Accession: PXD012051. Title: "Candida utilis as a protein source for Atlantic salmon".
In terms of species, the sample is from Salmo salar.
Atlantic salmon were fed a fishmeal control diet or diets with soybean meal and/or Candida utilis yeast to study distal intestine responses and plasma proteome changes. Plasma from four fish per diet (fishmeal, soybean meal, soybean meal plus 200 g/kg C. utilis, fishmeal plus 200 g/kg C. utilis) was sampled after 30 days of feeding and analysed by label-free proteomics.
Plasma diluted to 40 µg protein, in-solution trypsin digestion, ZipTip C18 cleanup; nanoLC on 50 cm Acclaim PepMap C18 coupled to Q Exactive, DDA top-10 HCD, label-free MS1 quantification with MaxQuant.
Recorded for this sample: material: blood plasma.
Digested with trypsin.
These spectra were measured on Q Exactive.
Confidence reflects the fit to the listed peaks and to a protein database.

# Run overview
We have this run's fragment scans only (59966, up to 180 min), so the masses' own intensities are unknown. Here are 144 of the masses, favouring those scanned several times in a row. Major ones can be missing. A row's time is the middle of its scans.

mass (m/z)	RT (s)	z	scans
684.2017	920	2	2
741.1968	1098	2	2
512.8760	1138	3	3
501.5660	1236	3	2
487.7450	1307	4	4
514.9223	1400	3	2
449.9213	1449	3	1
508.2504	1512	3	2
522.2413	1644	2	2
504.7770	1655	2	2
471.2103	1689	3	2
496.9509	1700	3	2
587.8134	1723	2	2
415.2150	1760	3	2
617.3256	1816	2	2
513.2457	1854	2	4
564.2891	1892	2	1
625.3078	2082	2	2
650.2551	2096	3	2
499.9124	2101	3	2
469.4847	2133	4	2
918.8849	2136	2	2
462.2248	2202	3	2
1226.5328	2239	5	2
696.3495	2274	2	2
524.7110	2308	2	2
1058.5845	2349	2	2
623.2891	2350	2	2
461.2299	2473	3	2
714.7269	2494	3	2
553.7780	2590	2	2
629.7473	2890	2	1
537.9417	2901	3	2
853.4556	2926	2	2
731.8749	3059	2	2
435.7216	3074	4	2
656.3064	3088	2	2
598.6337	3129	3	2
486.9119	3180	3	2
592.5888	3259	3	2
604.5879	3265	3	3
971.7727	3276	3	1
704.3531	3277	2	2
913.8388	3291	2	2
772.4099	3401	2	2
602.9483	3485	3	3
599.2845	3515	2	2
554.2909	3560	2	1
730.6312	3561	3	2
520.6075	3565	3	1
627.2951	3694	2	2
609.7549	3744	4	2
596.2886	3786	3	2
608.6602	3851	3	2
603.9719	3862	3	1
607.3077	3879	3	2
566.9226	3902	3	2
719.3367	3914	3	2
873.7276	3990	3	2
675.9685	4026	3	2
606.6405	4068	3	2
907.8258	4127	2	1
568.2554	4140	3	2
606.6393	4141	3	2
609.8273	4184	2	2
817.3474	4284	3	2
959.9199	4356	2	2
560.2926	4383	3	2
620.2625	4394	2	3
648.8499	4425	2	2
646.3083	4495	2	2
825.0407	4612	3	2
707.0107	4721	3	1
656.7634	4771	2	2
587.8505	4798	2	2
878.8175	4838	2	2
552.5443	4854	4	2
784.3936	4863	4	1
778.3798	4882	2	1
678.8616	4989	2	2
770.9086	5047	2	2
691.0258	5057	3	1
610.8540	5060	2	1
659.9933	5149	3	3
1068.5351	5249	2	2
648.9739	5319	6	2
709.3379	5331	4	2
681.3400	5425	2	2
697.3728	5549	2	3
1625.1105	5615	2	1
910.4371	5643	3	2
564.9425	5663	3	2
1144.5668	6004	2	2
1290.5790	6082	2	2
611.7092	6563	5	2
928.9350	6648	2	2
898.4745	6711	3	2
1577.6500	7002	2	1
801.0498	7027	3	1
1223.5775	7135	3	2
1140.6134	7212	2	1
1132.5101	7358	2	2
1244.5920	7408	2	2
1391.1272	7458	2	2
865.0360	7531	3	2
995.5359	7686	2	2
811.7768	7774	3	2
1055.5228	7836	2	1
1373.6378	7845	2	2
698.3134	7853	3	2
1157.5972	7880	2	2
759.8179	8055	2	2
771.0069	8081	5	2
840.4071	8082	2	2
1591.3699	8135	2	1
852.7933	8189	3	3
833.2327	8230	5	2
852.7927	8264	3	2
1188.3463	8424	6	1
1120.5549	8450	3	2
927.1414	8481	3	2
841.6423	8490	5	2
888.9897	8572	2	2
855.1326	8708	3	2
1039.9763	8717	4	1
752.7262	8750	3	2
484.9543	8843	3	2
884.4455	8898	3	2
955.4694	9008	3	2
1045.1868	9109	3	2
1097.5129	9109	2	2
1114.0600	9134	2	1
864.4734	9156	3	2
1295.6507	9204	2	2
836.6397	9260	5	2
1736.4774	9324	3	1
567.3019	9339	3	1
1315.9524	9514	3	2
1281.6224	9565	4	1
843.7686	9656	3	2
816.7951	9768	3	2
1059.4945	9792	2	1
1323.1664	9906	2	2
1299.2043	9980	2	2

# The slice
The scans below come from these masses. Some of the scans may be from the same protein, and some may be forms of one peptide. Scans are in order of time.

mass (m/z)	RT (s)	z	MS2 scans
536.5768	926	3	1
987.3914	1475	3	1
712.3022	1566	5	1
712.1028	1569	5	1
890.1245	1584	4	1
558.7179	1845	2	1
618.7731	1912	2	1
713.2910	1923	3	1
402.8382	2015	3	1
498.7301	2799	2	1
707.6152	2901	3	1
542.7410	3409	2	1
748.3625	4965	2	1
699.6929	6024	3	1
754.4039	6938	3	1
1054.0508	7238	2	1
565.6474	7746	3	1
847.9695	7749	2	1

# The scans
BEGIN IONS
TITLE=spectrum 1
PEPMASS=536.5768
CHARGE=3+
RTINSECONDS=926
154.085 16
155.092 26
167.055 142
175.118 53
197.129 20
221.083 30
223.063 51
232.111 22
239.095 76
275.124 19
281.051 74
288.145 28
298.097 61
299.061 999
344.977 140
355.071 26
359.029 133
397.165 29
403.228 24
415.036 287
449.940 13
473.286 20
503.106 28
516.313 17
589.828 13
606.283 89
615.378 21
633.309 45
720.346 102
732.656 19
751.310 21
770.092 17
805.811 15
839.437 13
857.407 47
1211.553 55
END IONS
Ions assigned:
175.118: y(1)
473.286: y(4)
633.309: y(5)
720.346: y(6)
857.407: y(7)
1211.553: y(11)
606.283: y(11)^2+
298.097: b(2)
397.165: b(3)
751.310: b(7)
Interpretation: HC(cam)VPEGAHSC(cam)GQIR
How sure: 0.99

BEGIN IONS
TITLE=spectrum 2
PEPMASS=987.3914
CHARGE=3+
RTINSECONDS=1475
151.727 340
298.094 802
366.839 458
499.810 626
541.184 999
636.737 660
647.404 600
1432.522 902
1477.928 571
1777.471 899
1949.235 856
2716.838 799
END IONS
Ions assigned:
1432.522: y(12)
298.094: b(2)
541.184: b(4)
636.737: b(11)^2+
Interpretation: HC(cam)DQPSTATNC(cam)AIANGGC(cam)DHEC(cam)QNNK selected as M+1
How sure: 0.55
Could also be: something else (0.45)

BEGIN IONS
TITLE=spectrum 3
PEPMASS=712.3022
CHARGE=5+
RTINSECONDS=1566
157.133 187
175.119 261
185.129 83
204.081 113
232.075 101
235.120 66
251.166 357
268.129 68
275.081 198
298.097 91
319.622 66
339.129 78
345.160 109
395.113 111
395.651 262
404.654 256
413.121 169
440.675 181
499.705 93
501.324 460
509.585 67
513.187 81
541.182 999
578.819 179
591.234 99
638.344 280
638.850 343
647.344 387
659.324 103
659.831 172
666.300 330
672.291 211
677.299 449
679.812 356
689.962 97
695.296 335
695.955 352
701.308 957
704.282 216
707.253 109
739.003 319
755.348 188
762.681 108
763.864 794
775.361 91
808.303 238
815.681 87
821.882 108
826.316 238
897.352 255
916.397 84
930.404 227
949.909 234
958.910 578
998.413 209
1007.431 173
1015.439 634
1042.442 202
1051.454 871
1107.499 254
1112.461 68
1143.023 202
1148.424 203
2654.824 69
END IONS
Ions assigned:
175.119: y(1)
501.324: y(4)
251.166: y(4)^2+
763.864: y(12)^2+
509.585: y(12)^3+
1015.439: y(17)^2+
677.299: y(17)^3+
1107.499: y(19)^2+
1143.023: y(20)^2+
815.681: y(21)^3+
298.097: b(2)
413.121: b(3)
541.182: b(4)
319.622: b(5)^2+
826.316: b(7)
897.352: b(8)
998.413: b(9)
499.705: b(9)^2+
755.348: y(12)-17^2+
949.909: y(16)-17^2+
1042.442: y(18)-17^2+
395.113: b(3)-18
707.253: b(6)-18
808.303: b(7)-18
404.654: b(7)-18^2+
513.187: a(4)
157.133: int. AI-28
185.129: int. AI
204.081: int. C(cam)A-28
232.075: int. C(cam)A
275.081: int. NC(cam)
345.160: int. C(cam)AI
Interpretation: HC(cam)DQPSTATNC(cam)AIANGGC(cam)DHEC(cam)QNNKDGLRR selected as M+1
How sure: 0.30
Could also be: HC(cam)DQPSTATNC(cam)AIANGGC(cam)DHEC(cam)QNN(deam)KDGLRR (0.20); HC(cam)DQPSTATNC(cam)AIANGGC(cam)DHEC(cam)QN(deam)NKDGLRR (0.20); HC(cam)DQPSTATN(deam)C(cam)AIANGGC(cam)DHEC(cam)QNNKDGLRR (0.05); something else (0.25)

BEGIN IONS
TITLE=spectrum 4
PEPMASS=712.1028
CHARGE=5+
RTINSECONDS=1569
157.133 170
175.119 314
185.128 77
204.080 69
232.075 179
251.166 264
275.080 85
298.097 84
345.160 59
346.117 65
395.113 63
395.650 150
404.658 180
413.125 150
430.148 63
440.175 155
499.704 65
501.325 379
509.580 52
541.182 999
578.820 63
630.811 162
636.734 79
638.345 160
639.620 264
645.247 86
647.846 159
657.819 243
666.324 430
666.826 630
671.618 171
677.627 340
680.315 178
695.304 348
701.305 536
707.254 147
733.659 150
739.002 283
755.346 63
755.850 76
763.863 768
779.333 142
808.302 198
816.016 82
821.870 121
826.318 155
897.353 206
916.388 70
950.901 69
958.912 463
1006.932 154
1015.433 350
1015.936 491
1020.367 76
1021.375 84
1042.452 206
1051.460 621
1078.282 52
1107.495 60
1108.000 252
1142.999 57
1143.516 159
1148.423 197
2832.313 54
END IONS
Ions assigned:
175.119: y(1)
501.325: y(4)
251.166: y(4)^2+
630.811: y(10)^2+
763.863: y(12)^2+
509.580: y(12)^3+
1015.433: y(17)^2+
1107.495: y(19)^2+
298.097: b(2)
413.125: b(3)
541.182: b(4)
826.318: b(7)
897.353: b(8)
499.704: b(9)^2+
636.734: b(11)^2+
755.346: y(12)-17^2+
1006.932: y(17)-17^2+
1042.452: y(18)-17^2+
395.113: b(3)-18
707.254: b(6)-18
808.302: b(7)-18
404.658: b(7)-18^2+
440.175: b(8)-18^2+
275.080: int. GGC(cam)
345.160: int. C(cam)AI
346.117: int. NC(cam)A
755.850: y(12)-17^2+ iso1
1015.936: y(17)^2+ iso1
Interpretation: HC(cam)DQPSTATNC(cam)AIANGGC(cam)DHEC(cam)QNNKDGLRR
How sure: 0.90

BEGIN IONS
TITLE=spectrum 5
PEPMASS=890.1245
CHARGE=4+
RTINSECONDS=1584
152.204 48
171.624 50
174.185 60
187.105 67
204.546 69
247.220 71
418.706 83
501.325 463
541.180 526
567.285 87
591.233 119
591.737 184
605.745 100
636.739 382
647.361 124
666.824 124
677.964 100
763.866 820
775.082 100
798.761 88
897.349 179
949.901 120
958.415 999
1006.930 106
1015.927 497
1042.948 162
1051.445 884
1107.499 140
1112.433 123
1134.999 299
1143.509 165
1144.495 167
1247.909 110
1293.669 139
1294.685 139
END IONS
Relative to scan 4, this peptide measures about 0.99 Da heavier. Shared peaks include scan 4's b(4), b(8), b(11)^2+, y(4) and y(12)^2+. Moved by the same mass, divided by the ion's charge: scan 4's y(17)^2+ to 1015.927.
Ions assigned:
501.325: y(4)
763.866: y(12)^2+
958.415: y(16)^2+
1015.927: y(17)^2+
1051.445: y(18)^2+
1143.509: y(20)^2+
541.180: b(4)
897.349: b(8)
1112.433: b(10)
636.739: b(11)^2+
949.901: y(16)-17^2+
1006.930: y(17)-18^2+
1134.999: y(20)-17^2+
Interpretation: HC(cam)DQPSTATNC(cam)AIAN(deam)GGC(cam)DHEC(cam)QNNKDGLRR
How sure: 0.90

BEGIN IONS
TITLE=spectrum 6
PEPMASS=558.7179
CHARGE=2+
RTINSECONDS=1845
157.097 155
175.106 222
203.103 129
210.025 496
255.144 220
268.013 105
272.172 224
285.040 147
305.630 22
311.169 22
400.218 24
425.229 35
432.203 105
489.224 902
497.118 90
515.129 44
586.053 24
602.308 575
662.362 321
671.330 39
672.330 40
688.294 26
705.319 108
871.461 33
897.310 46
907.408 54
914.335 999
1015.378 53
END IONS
Ions assigned:
914.335: y(7)
1015.378: y(8)
203.103: b(2)
897.310: y(7)-17
175.106: a(2)
Interpretation: TTC(cam)C(cam)ASC(cam)TR
How sure: 0.80
Could also be: something else (0.20)

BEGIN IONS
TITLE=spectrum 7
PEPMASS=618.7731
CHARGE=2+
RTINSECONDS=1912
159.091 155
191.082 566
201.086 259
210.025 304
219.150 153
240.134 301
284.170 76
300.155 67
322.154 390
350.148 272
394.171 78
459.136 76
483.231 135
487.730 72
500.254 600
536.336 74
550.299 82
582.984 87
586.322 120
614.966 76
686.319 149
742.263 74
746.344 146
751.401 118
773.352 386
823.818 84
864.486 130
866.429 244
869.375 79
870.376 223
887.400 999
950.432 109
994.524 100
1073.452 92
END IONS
Ions assigned:
500.254: y(5)
686.319: y(7)
773.352: y(8)
887.400: y(9)
350.148: b(2)
483.231: y(5)-17
869.375: y(9)-18
322.154: a(2)
159.091: imm(W)
Interpretation: YWNSGEPNGGR
How sure: 0.90

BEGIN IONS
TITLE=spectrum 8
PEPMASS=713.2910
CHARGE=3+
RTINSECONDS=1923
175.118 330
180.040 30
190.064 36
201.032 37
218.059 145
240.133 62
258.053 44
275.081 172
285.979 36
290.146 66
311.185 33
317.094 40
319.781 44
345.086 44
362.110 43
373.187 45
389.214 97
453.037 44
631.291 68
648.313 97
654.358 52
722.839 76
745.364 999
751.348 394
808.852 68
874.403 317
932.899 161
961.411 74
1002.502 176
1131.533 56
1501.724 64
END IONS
Ions assigned:
175.118: y(1)
290.146: y(2)
389.214: y(3)
648.313: y(5)
745.364: y(6)
373.187: y(6)^2+
874.403: y(7)
1002.502: y(8)
1131.533: y(9)
722.839: y(12)^2+
751.348: y(13)^2+
218.059: b(2)
275.081: b(3)
362.110: b(4)
631.291: y(5)-17
190.064: a(2)
Interpretation: C(cam)GGSC(cam)DGPSEEKEPC(cam)VVDR
How sure: 0.99

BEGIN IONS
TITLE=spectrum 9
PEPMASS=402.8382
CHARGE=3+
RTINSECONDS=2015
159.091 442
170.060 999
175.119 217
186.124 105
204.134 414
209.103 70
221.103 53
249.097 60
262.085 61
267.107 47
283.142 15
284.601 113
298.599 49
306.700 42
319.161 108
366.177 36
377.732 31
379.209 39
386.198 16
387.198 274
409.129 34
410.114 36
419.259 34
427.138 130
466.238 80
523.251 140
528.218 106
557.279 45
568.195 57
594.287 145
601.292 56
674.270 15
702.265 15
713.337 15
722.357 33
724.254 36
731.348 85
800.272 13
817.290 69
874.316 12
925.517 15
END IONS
Ions assigned:
204.134: y(2)
319.161: y(3)
523.251: y(5)
594.287: y(6)
731.348: y(7)
366.177: y(7)^2+
186.124: y(2)-18
713.337: y(7)-18
409.129: int. C(cam)EH-18
427.138: int. C(cam)EH
159.091: imm(W)
Interpretation: WC(cam)EHAGFDGK
How sure: 0.99

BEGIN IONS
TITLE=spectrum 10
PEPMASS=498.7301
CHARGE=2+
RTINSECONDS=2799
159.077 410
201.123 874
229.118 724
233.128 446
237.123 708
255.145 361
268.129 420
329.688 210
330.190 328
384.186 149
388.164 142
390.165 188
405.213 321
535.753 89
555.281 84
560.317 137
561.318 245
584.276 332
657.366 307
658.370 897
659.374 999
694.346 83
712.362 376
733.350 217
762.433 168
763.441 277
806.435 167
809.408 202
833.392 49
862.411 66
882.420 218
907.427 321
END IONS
Ions assigned: no ion series assigned
Interpretation: no peptide assigned

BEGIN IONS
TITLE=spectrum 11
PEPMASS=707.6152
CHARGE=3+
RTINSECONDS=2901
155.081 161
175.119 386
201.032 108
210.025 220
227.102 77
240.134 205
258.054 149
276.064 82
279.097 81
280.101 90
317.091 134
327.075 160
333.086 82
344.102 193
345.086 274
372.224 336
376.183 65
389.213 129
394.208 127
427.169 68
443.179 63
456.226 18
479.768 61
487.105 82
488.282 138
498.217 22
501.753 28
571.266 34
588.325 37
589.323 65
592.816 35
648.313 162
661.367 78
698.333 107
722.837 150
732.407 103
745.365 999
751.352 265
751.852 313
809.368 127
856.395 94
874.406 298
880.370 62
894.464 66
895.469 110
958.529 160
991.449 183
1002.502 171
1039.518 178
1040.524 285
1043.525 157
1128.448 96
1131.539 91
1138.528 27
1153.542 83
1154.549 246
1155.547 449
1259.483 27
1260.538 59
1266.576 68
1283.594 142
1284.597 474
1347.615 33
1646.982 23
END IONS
Relative to scan 8, the neutral mass is about 17.03 Da lighter. Shared peaks include that scan's y(3), y(5), y(6), y(7), y(8), y(9), y(12)^2+ and y(13)^2+. Moved by the same mass: scan 8's b(2) to 201.032, b(3) to 258.054, b(4) to 345.086.
Ions assigned:
175.119: y(1)
389.213: y(3)
488.282: y(4)
648.313: y(5)
745.365: y(6)
874.406: y(7)
1002.502: y(8)
501.753: y(8)^2+
1131.539: y(9)
1347.615: y(11)
722.837: y(12)^2+
751.352: y(13)^2+
201.032: b(2)
258.054: b(3)
345.086: b(4)
856.395: y(7)-18
880.370: y(15)-17^2+
327.075: b(4)-18
487.105: b(5)-18
317.091: a(4)
333.086: int. C(cam)DG
443.179: int. PSEE
456.226: int. PC(cam)VV
751.852: y(13)^2+ iso1
Interpretation: C(pyrocam)GGSC(cam)DGPSEEKEPC(cam)VVDR
How sure: 0.75
Could also be: something else (0.25)

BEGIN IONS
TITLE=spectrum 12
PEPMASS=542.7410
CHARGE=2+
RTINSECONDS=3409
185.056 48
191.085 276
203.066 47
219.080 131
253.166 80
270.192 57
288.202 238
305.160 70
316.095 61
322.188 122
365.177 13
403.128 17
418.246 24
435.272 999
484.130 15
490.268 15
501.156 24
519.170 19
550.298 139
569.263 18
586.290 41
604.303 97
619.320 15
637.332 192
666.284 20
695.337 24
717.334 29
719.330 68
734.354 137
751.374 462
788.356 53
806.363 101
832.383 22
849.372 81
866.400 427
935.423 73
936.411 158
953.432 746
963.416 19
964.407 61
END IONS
Ions assigned:
288.202: y(2)
435.272: y(3)
550.298: y(4)
637.332: y(5)
866.400: y(7)
219.080: b(2)
270.192: y(2)-18
418.246: y(3)-17
619.320: y(5)-18
734.354: y(6)-18
849.372: y(7)-17
316.095: b(3)-17
191.085: a(2)
185.056: int. DS-18
203.066: int. DS
Interpretation: M(ox)ANDSDFLR
How sure: 0.85
Could also be: M(ox)ADNSDFLR (0.15)

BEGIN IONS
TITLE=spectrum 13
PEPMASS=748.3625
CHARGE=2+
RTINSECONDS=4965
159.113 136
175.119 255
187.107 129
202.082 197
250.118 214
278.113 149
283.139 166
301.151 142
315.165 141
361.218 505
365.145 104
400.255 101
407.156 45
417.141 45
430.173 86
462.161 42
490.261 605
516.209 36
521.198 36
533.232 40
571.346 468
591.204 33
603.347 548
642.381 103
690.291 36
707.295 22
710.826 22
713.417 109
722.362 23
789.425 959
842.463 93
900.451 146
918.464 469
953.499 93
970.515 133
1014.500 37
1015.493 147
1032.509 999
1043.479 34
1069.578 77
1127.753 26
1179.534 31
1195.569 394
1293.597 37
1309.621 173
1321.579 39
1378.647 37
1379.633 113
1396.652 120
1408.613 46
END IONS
Ions assigned:
175.119: y(1)
361.218: y(3)
490.261: y(4)
603.347: y(5)
789.425: y(6)
918.464: y(7)
1032.509: y(8)
1195.569: y(9)
1309.621: y(10)
1396.652: y(11)
187.107: b(2)
301.151: b(3)
707.295: b(6)
900.451: y(7)-18
1014.500: y(8)-18
1015.493: y(8)-17
1378.647: y(11)-18
1379.633: y(11)-17
283.139: b(3)-18
159.113: a(2)
202.082: int. SN
250.118: int. NY-28
278.113: int. NY
365.145: int. SNY
407.156: int. YNE
430.173: int. NEW
521.198: int. NYNE
Interpretation: VSNYNEWIESVR
How sure: 0.99
Probable co-eluting peptide: IGSGLVQEAAPLVDK/2 at m/z 748.92, with b(4) 315.165, y(5) 571.346, y(6) 642.381, y(7) 713.417, y(8) 842.463, y(9) 970.515

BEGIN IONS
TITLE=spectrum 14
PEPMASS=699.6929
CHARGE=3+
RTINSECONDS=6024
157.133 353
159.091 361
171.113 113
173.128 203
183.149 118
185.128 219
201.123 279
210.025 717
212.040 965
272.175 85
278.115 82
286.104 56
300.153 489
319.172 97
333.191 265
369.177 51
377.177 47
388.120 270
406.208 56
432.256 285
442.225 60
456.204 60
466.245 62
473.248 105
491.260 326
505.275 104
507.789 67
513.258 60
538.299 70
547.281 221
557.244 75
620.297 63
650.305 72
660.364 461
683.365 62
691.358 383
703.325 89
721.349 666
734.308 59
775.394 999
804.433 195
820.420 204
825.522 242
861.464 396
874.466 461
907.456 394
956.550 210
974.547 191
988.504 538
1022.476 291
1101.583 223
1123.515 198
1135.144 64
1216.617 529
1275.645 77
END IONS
Ions assigned:
333.191: y(2)
491.260: y(4)
620.297: y(5)
721.349: y(6)
820.420: y(7)
907.456: y(8)
1022.476: y(9)
1123.515: y(10)
406.208: b(3)
505.275: b(4)
691.358: b(5)
804.433: b(6)
861.464: b(7)
974.547: b(8)
538.299: b(9)^2+
473.248: y(4)-18
159.091: imm(W)
Interpretation: KNYVWIGLTDSVTEGTWK
How sure: 0.99

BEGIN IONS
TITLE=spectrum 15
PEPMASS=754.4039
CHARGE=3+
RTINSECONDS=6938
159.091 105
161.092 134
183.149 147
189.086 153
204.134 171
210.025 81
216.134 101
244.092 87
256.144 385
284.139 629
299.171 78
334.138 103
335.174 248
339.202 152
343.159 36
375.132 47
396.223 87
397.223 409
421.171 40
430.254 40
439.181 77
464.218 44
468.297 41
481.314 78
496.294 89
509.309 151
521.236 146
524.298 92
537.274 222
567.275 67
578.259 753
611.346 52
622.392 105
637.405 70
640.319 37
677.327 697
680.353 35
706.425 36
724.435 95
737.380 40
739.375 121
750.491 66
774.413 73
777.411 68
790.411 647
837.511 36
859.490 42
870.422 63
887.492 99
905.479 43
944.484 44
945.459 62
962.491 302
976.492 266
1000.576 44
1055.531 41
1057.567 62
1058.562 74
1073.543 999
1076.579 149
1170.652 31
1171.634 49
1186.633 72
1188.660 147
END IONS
Ions assigned:
204.134: y(2)
335.174: y(3)
464.218: y(4)
521.236: y(5)
578.259: y(6)
677.327: y(7)
790.411: y(8)
976.492: y(9)
1073.543: y(10)
537.274: y(10)^2+
1186.633: y(11)
189.086: b(2)
439.181: b(4)
567.275: b(5)
284.139: b(5)^2+
777.411: b(7)
905.479: b(8)
962.491: b(9)
1188.660: b(11)
1055.531: y(10)-18
334.138: b(3)-18
421.171: b(4)-18
944.484: b(9)-18
945.459: b(9)-17
1057.567: b(10)-18
1170.652: b(11)-18
1171.634: b(11)-17
161.092: a(2)
216.134: int. SK
244.092: int. GGE
299.171: int. IQG
339.202: int. PIQ
343.159: int. VGGE
375.132: int. GGEM
396.223: int. PIQG
397.223: int. LPW
496.294: int. PWLV
509.309: int. PIQGL
622.392: int. PIQGLL
159.091: imm(W)
1058.562: b(10)-18 iso1
Interpretation: TSYSKPIQGLLPWLVGGEMGK
How sure: 0.99

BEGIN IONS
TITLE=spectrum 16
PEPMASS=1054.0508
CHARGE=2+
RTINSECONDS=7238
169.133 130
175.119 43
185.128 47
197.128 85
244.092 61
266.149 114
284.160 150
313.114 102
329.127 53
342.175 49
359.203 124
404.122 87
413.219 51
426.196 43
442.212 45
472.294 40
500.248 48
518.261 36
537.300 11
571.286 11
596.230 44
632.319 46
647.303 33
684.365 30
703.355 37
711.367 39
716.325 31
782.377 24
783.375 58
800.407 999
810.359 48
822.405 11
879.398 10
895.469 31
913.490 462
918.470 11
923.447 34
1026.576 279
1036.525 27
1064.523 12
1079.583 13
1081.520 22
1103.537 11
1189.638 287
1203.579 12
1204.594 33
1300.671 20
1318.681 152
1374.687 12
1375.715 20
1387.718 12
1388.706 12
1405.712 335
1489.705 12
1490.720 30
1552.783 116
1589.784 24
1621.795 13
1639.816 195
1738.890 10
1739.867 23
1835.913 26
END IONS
Ions assigned:
175.119: y(1)
359.203: y(3)
632.319: y(5)
703.355: y(6)
800.407: y(7)
913.490: y(8)
1026.576: y(9)
1189.638: y(10)
1318.681: y(11)
1405.712: y(12)
1552.783: y(13)
1639.816: y(14)
1738.890: y(15)
185.128: b(2)
1081.520: b(10)
342.175: y(3)-17
783.375: y(7)-17
1300.671: y(11)-18
1621.795: y(14)-18
537.300: b(6)-18
684.365: b(7)-18
169.133: int. PV-28
197.128: int. PV
266.149: int. SPV-18
284.160: int. SPV
329.127: int. PAC(cam)
442.212: int. LPAC(cam)
518.261: int. PVSFS
647.303: int. PVSFSE
Interpretation: LASPVSFSEYILPAC(cam)LPSR
How sure: 0.99

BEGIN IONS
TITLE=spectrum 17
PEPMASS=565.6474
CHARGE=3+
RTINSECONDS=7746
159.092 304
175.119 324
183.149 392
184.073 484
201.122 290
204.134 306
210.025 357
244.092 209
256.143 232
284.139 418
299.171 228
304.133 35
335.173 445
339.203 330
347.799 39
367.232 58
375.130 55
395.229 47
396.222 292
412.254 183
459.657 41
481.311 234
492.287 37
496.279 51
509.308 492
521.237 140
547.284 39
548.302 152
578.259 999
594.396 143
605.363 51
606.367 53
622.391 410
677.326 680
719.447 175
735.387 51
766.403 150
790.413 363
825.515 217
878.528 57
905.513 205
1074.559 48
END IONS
Compared with scan 15, this peptide measures about 566.27 Da lighter. Recurring here: scan 15's y(2), y(3), y(5), y(6), y(7) and y(8). Shifted by that mass: scan 15's b(8) to 339.203 (b(3) here), b(9) to 396.222 (b(4) here), b(11) to 622.391 (b(6) here).
Ions assigned:
204.134: y(2)
335.173: y(3)
521.237: y(5)
578.259: y(6)
677.326: y(7)
790.413: y(8)
339.203: b(3)
396.222: b(4)
509.308: b(5)
622.391: b(6)
719.447: b(7)
905.513: b(8)
492.287: b(5)-17
605.363: b(6)-17
183.149: a(2)
481.311: a(5)
594.396: a(6)
244.092: int. GGE
256.143: int. PW-28
284.139: int. PW
299.171: int. IQG
375.130: int. GGEM
412.254: int. IQGL
159.092: imm(W)
Interpretation: PIQGLLPWLVGGEMGK
How sure: 0.99

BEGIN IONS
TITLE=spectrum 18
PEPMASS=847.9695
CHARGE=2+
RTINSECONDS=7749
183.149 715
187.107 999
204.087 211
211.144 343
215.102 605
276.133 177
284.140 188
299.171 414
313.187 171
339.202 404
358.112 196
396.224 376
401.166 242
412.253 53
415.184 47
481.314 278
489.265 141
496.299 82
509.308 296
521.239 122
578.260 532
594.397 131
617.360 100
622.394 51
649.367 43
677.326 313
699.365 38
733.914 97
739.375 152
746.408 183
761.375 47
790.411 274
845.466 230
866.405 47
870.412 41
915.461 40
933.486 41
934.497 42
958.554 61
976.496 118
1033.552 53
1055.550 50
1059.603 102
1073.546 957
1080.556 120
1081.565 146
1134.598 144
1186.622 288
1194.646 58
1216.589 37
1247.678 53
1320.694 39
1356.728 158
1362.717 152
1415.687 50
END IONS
The same neutral mass as scan 17, in a different charge state and at about the same time. Recurring here: scan 17's b(3), b(4), b(5), b(6), y(5), y(6), y(7) and y(8).
Ions assigned:
521.239: y(5)
578.260: y(6)
677.326: y(7)
790.411: y(8)
976.496: y(9)
1073.546: y(10)
1186.622: y(11)
1356.728: y(13)
211.144: b(2)
339.202: b(3)
396.224: b(4)
509.308: b(5)
622.394: b(6)
187.107: y(2)-17
183.149: a(2)
481.314: a(5)
594.397: a(6)
284.140: int. PW
299.171: int. IQG
412.253: int. IQGL
Interpretation: PIQGLLPWLVGGEMGK
How sure: 0.99

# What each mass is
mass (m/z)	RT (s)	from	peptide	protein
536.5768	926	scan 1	HC(cam)VPEGAHSC(cam)GQIR	proc
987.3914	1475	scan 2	HC(cam)DQPSTATNC(cam)AIANGGC(cam)DHEC(cam)QNNK selected as M+1 (uncertain)	proc, if the peptide is right
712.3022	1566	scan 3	HC(cam)DQPSTATNC(cam)AIANGGC(cam)DHEC(cam)QNNKDGLRR selected as M+1 (only a guess)	proc, if the peptide is right
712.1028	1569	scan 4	HC(cam)DQPSTATNC(cam)AIANGGC(cam)DHEC(cam)QNNKDGLRR	proc
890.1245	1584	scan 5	HC(cam)DQPSTATNC(cam)AIAN(deam)GGC(cam)DHEC(cam)QNNKDGLRR	proc
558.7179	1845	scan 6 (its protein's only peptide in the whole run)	TTC(cam)C(cam)ASC(cam)TR (uncertain)	Thrombospondin type-1 domain-containing protein 4 isoform X1 (A0A1S3PV20), if the peptide is right (rests on one peptide)
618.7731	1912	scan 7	YWNSGEPNGGR	a variant or close relative of C-type lectin domain family 4 member M isoform X1 (A0ABM3EGV6)
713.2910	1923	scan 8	C(cam)GGSC(cam)DGPSEEKEPC(cam)VVDR	Properdin-like (A0A1S3MDI6)
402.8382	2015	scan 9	WC(cam)EHAGFDGK	Properdin-like (A0A1S3MDI6)
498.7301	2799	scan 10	unknown	-
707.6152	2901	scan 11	C(pyrocam)GGSC(cam)DGPSEEKEPC(cam)VVDR (uncertain)	Properdin-like (A0A1S3MDI6), if the peptide is right
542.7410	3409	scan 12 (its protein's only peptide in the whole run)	M(ox)ANDSDFLR	Leukotriene B4 receptor 1 isoform X1 (A0A1S3R5Z0) (rests on one peptide)
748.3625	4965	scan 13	VSNYNEWIESVR	proc
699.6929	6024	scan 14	KNYVWIGLTDSVTEGTWK	C-type lectin domain family 4 member M isoform X1 (A0ABM3EGV6)
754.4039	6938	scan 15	TSYSKPIQGLLPWLVGGEMGK	proc
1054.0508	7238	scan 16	LASPVSFSEYILPAC(cam)LPSR	proc
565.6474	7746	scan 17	PIQGLLPWLVGGEMGK	proc
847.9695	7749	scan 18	PIQGLLPWLVGGEMGK	proc

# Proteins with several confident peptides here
- Scans 1, 4, 5, 13, 15, 16, 17 and 18: 6 peptides of Vitamin K-dependent protein C (proc, A0A1S3LUK3). These scans cover residues 118-148, 164-177, 181-201, 287-305 and 416-427 of its 429 residues. Scans 2 and 3 may belong here too.
- Scans 7 and 14: 2 peptides of C-type lectin domain family 4 member M isoform X1 (LOC123741583, A0ABM3EGV6) or of its close relatives.
- Scans 8 and 9: 2 peptides of Properdin-like (LOC106572045, A0A1S3MDI6). These scans cover residues 163-181 and 342-351 of its 449 residues. Scan 11 may belong here too.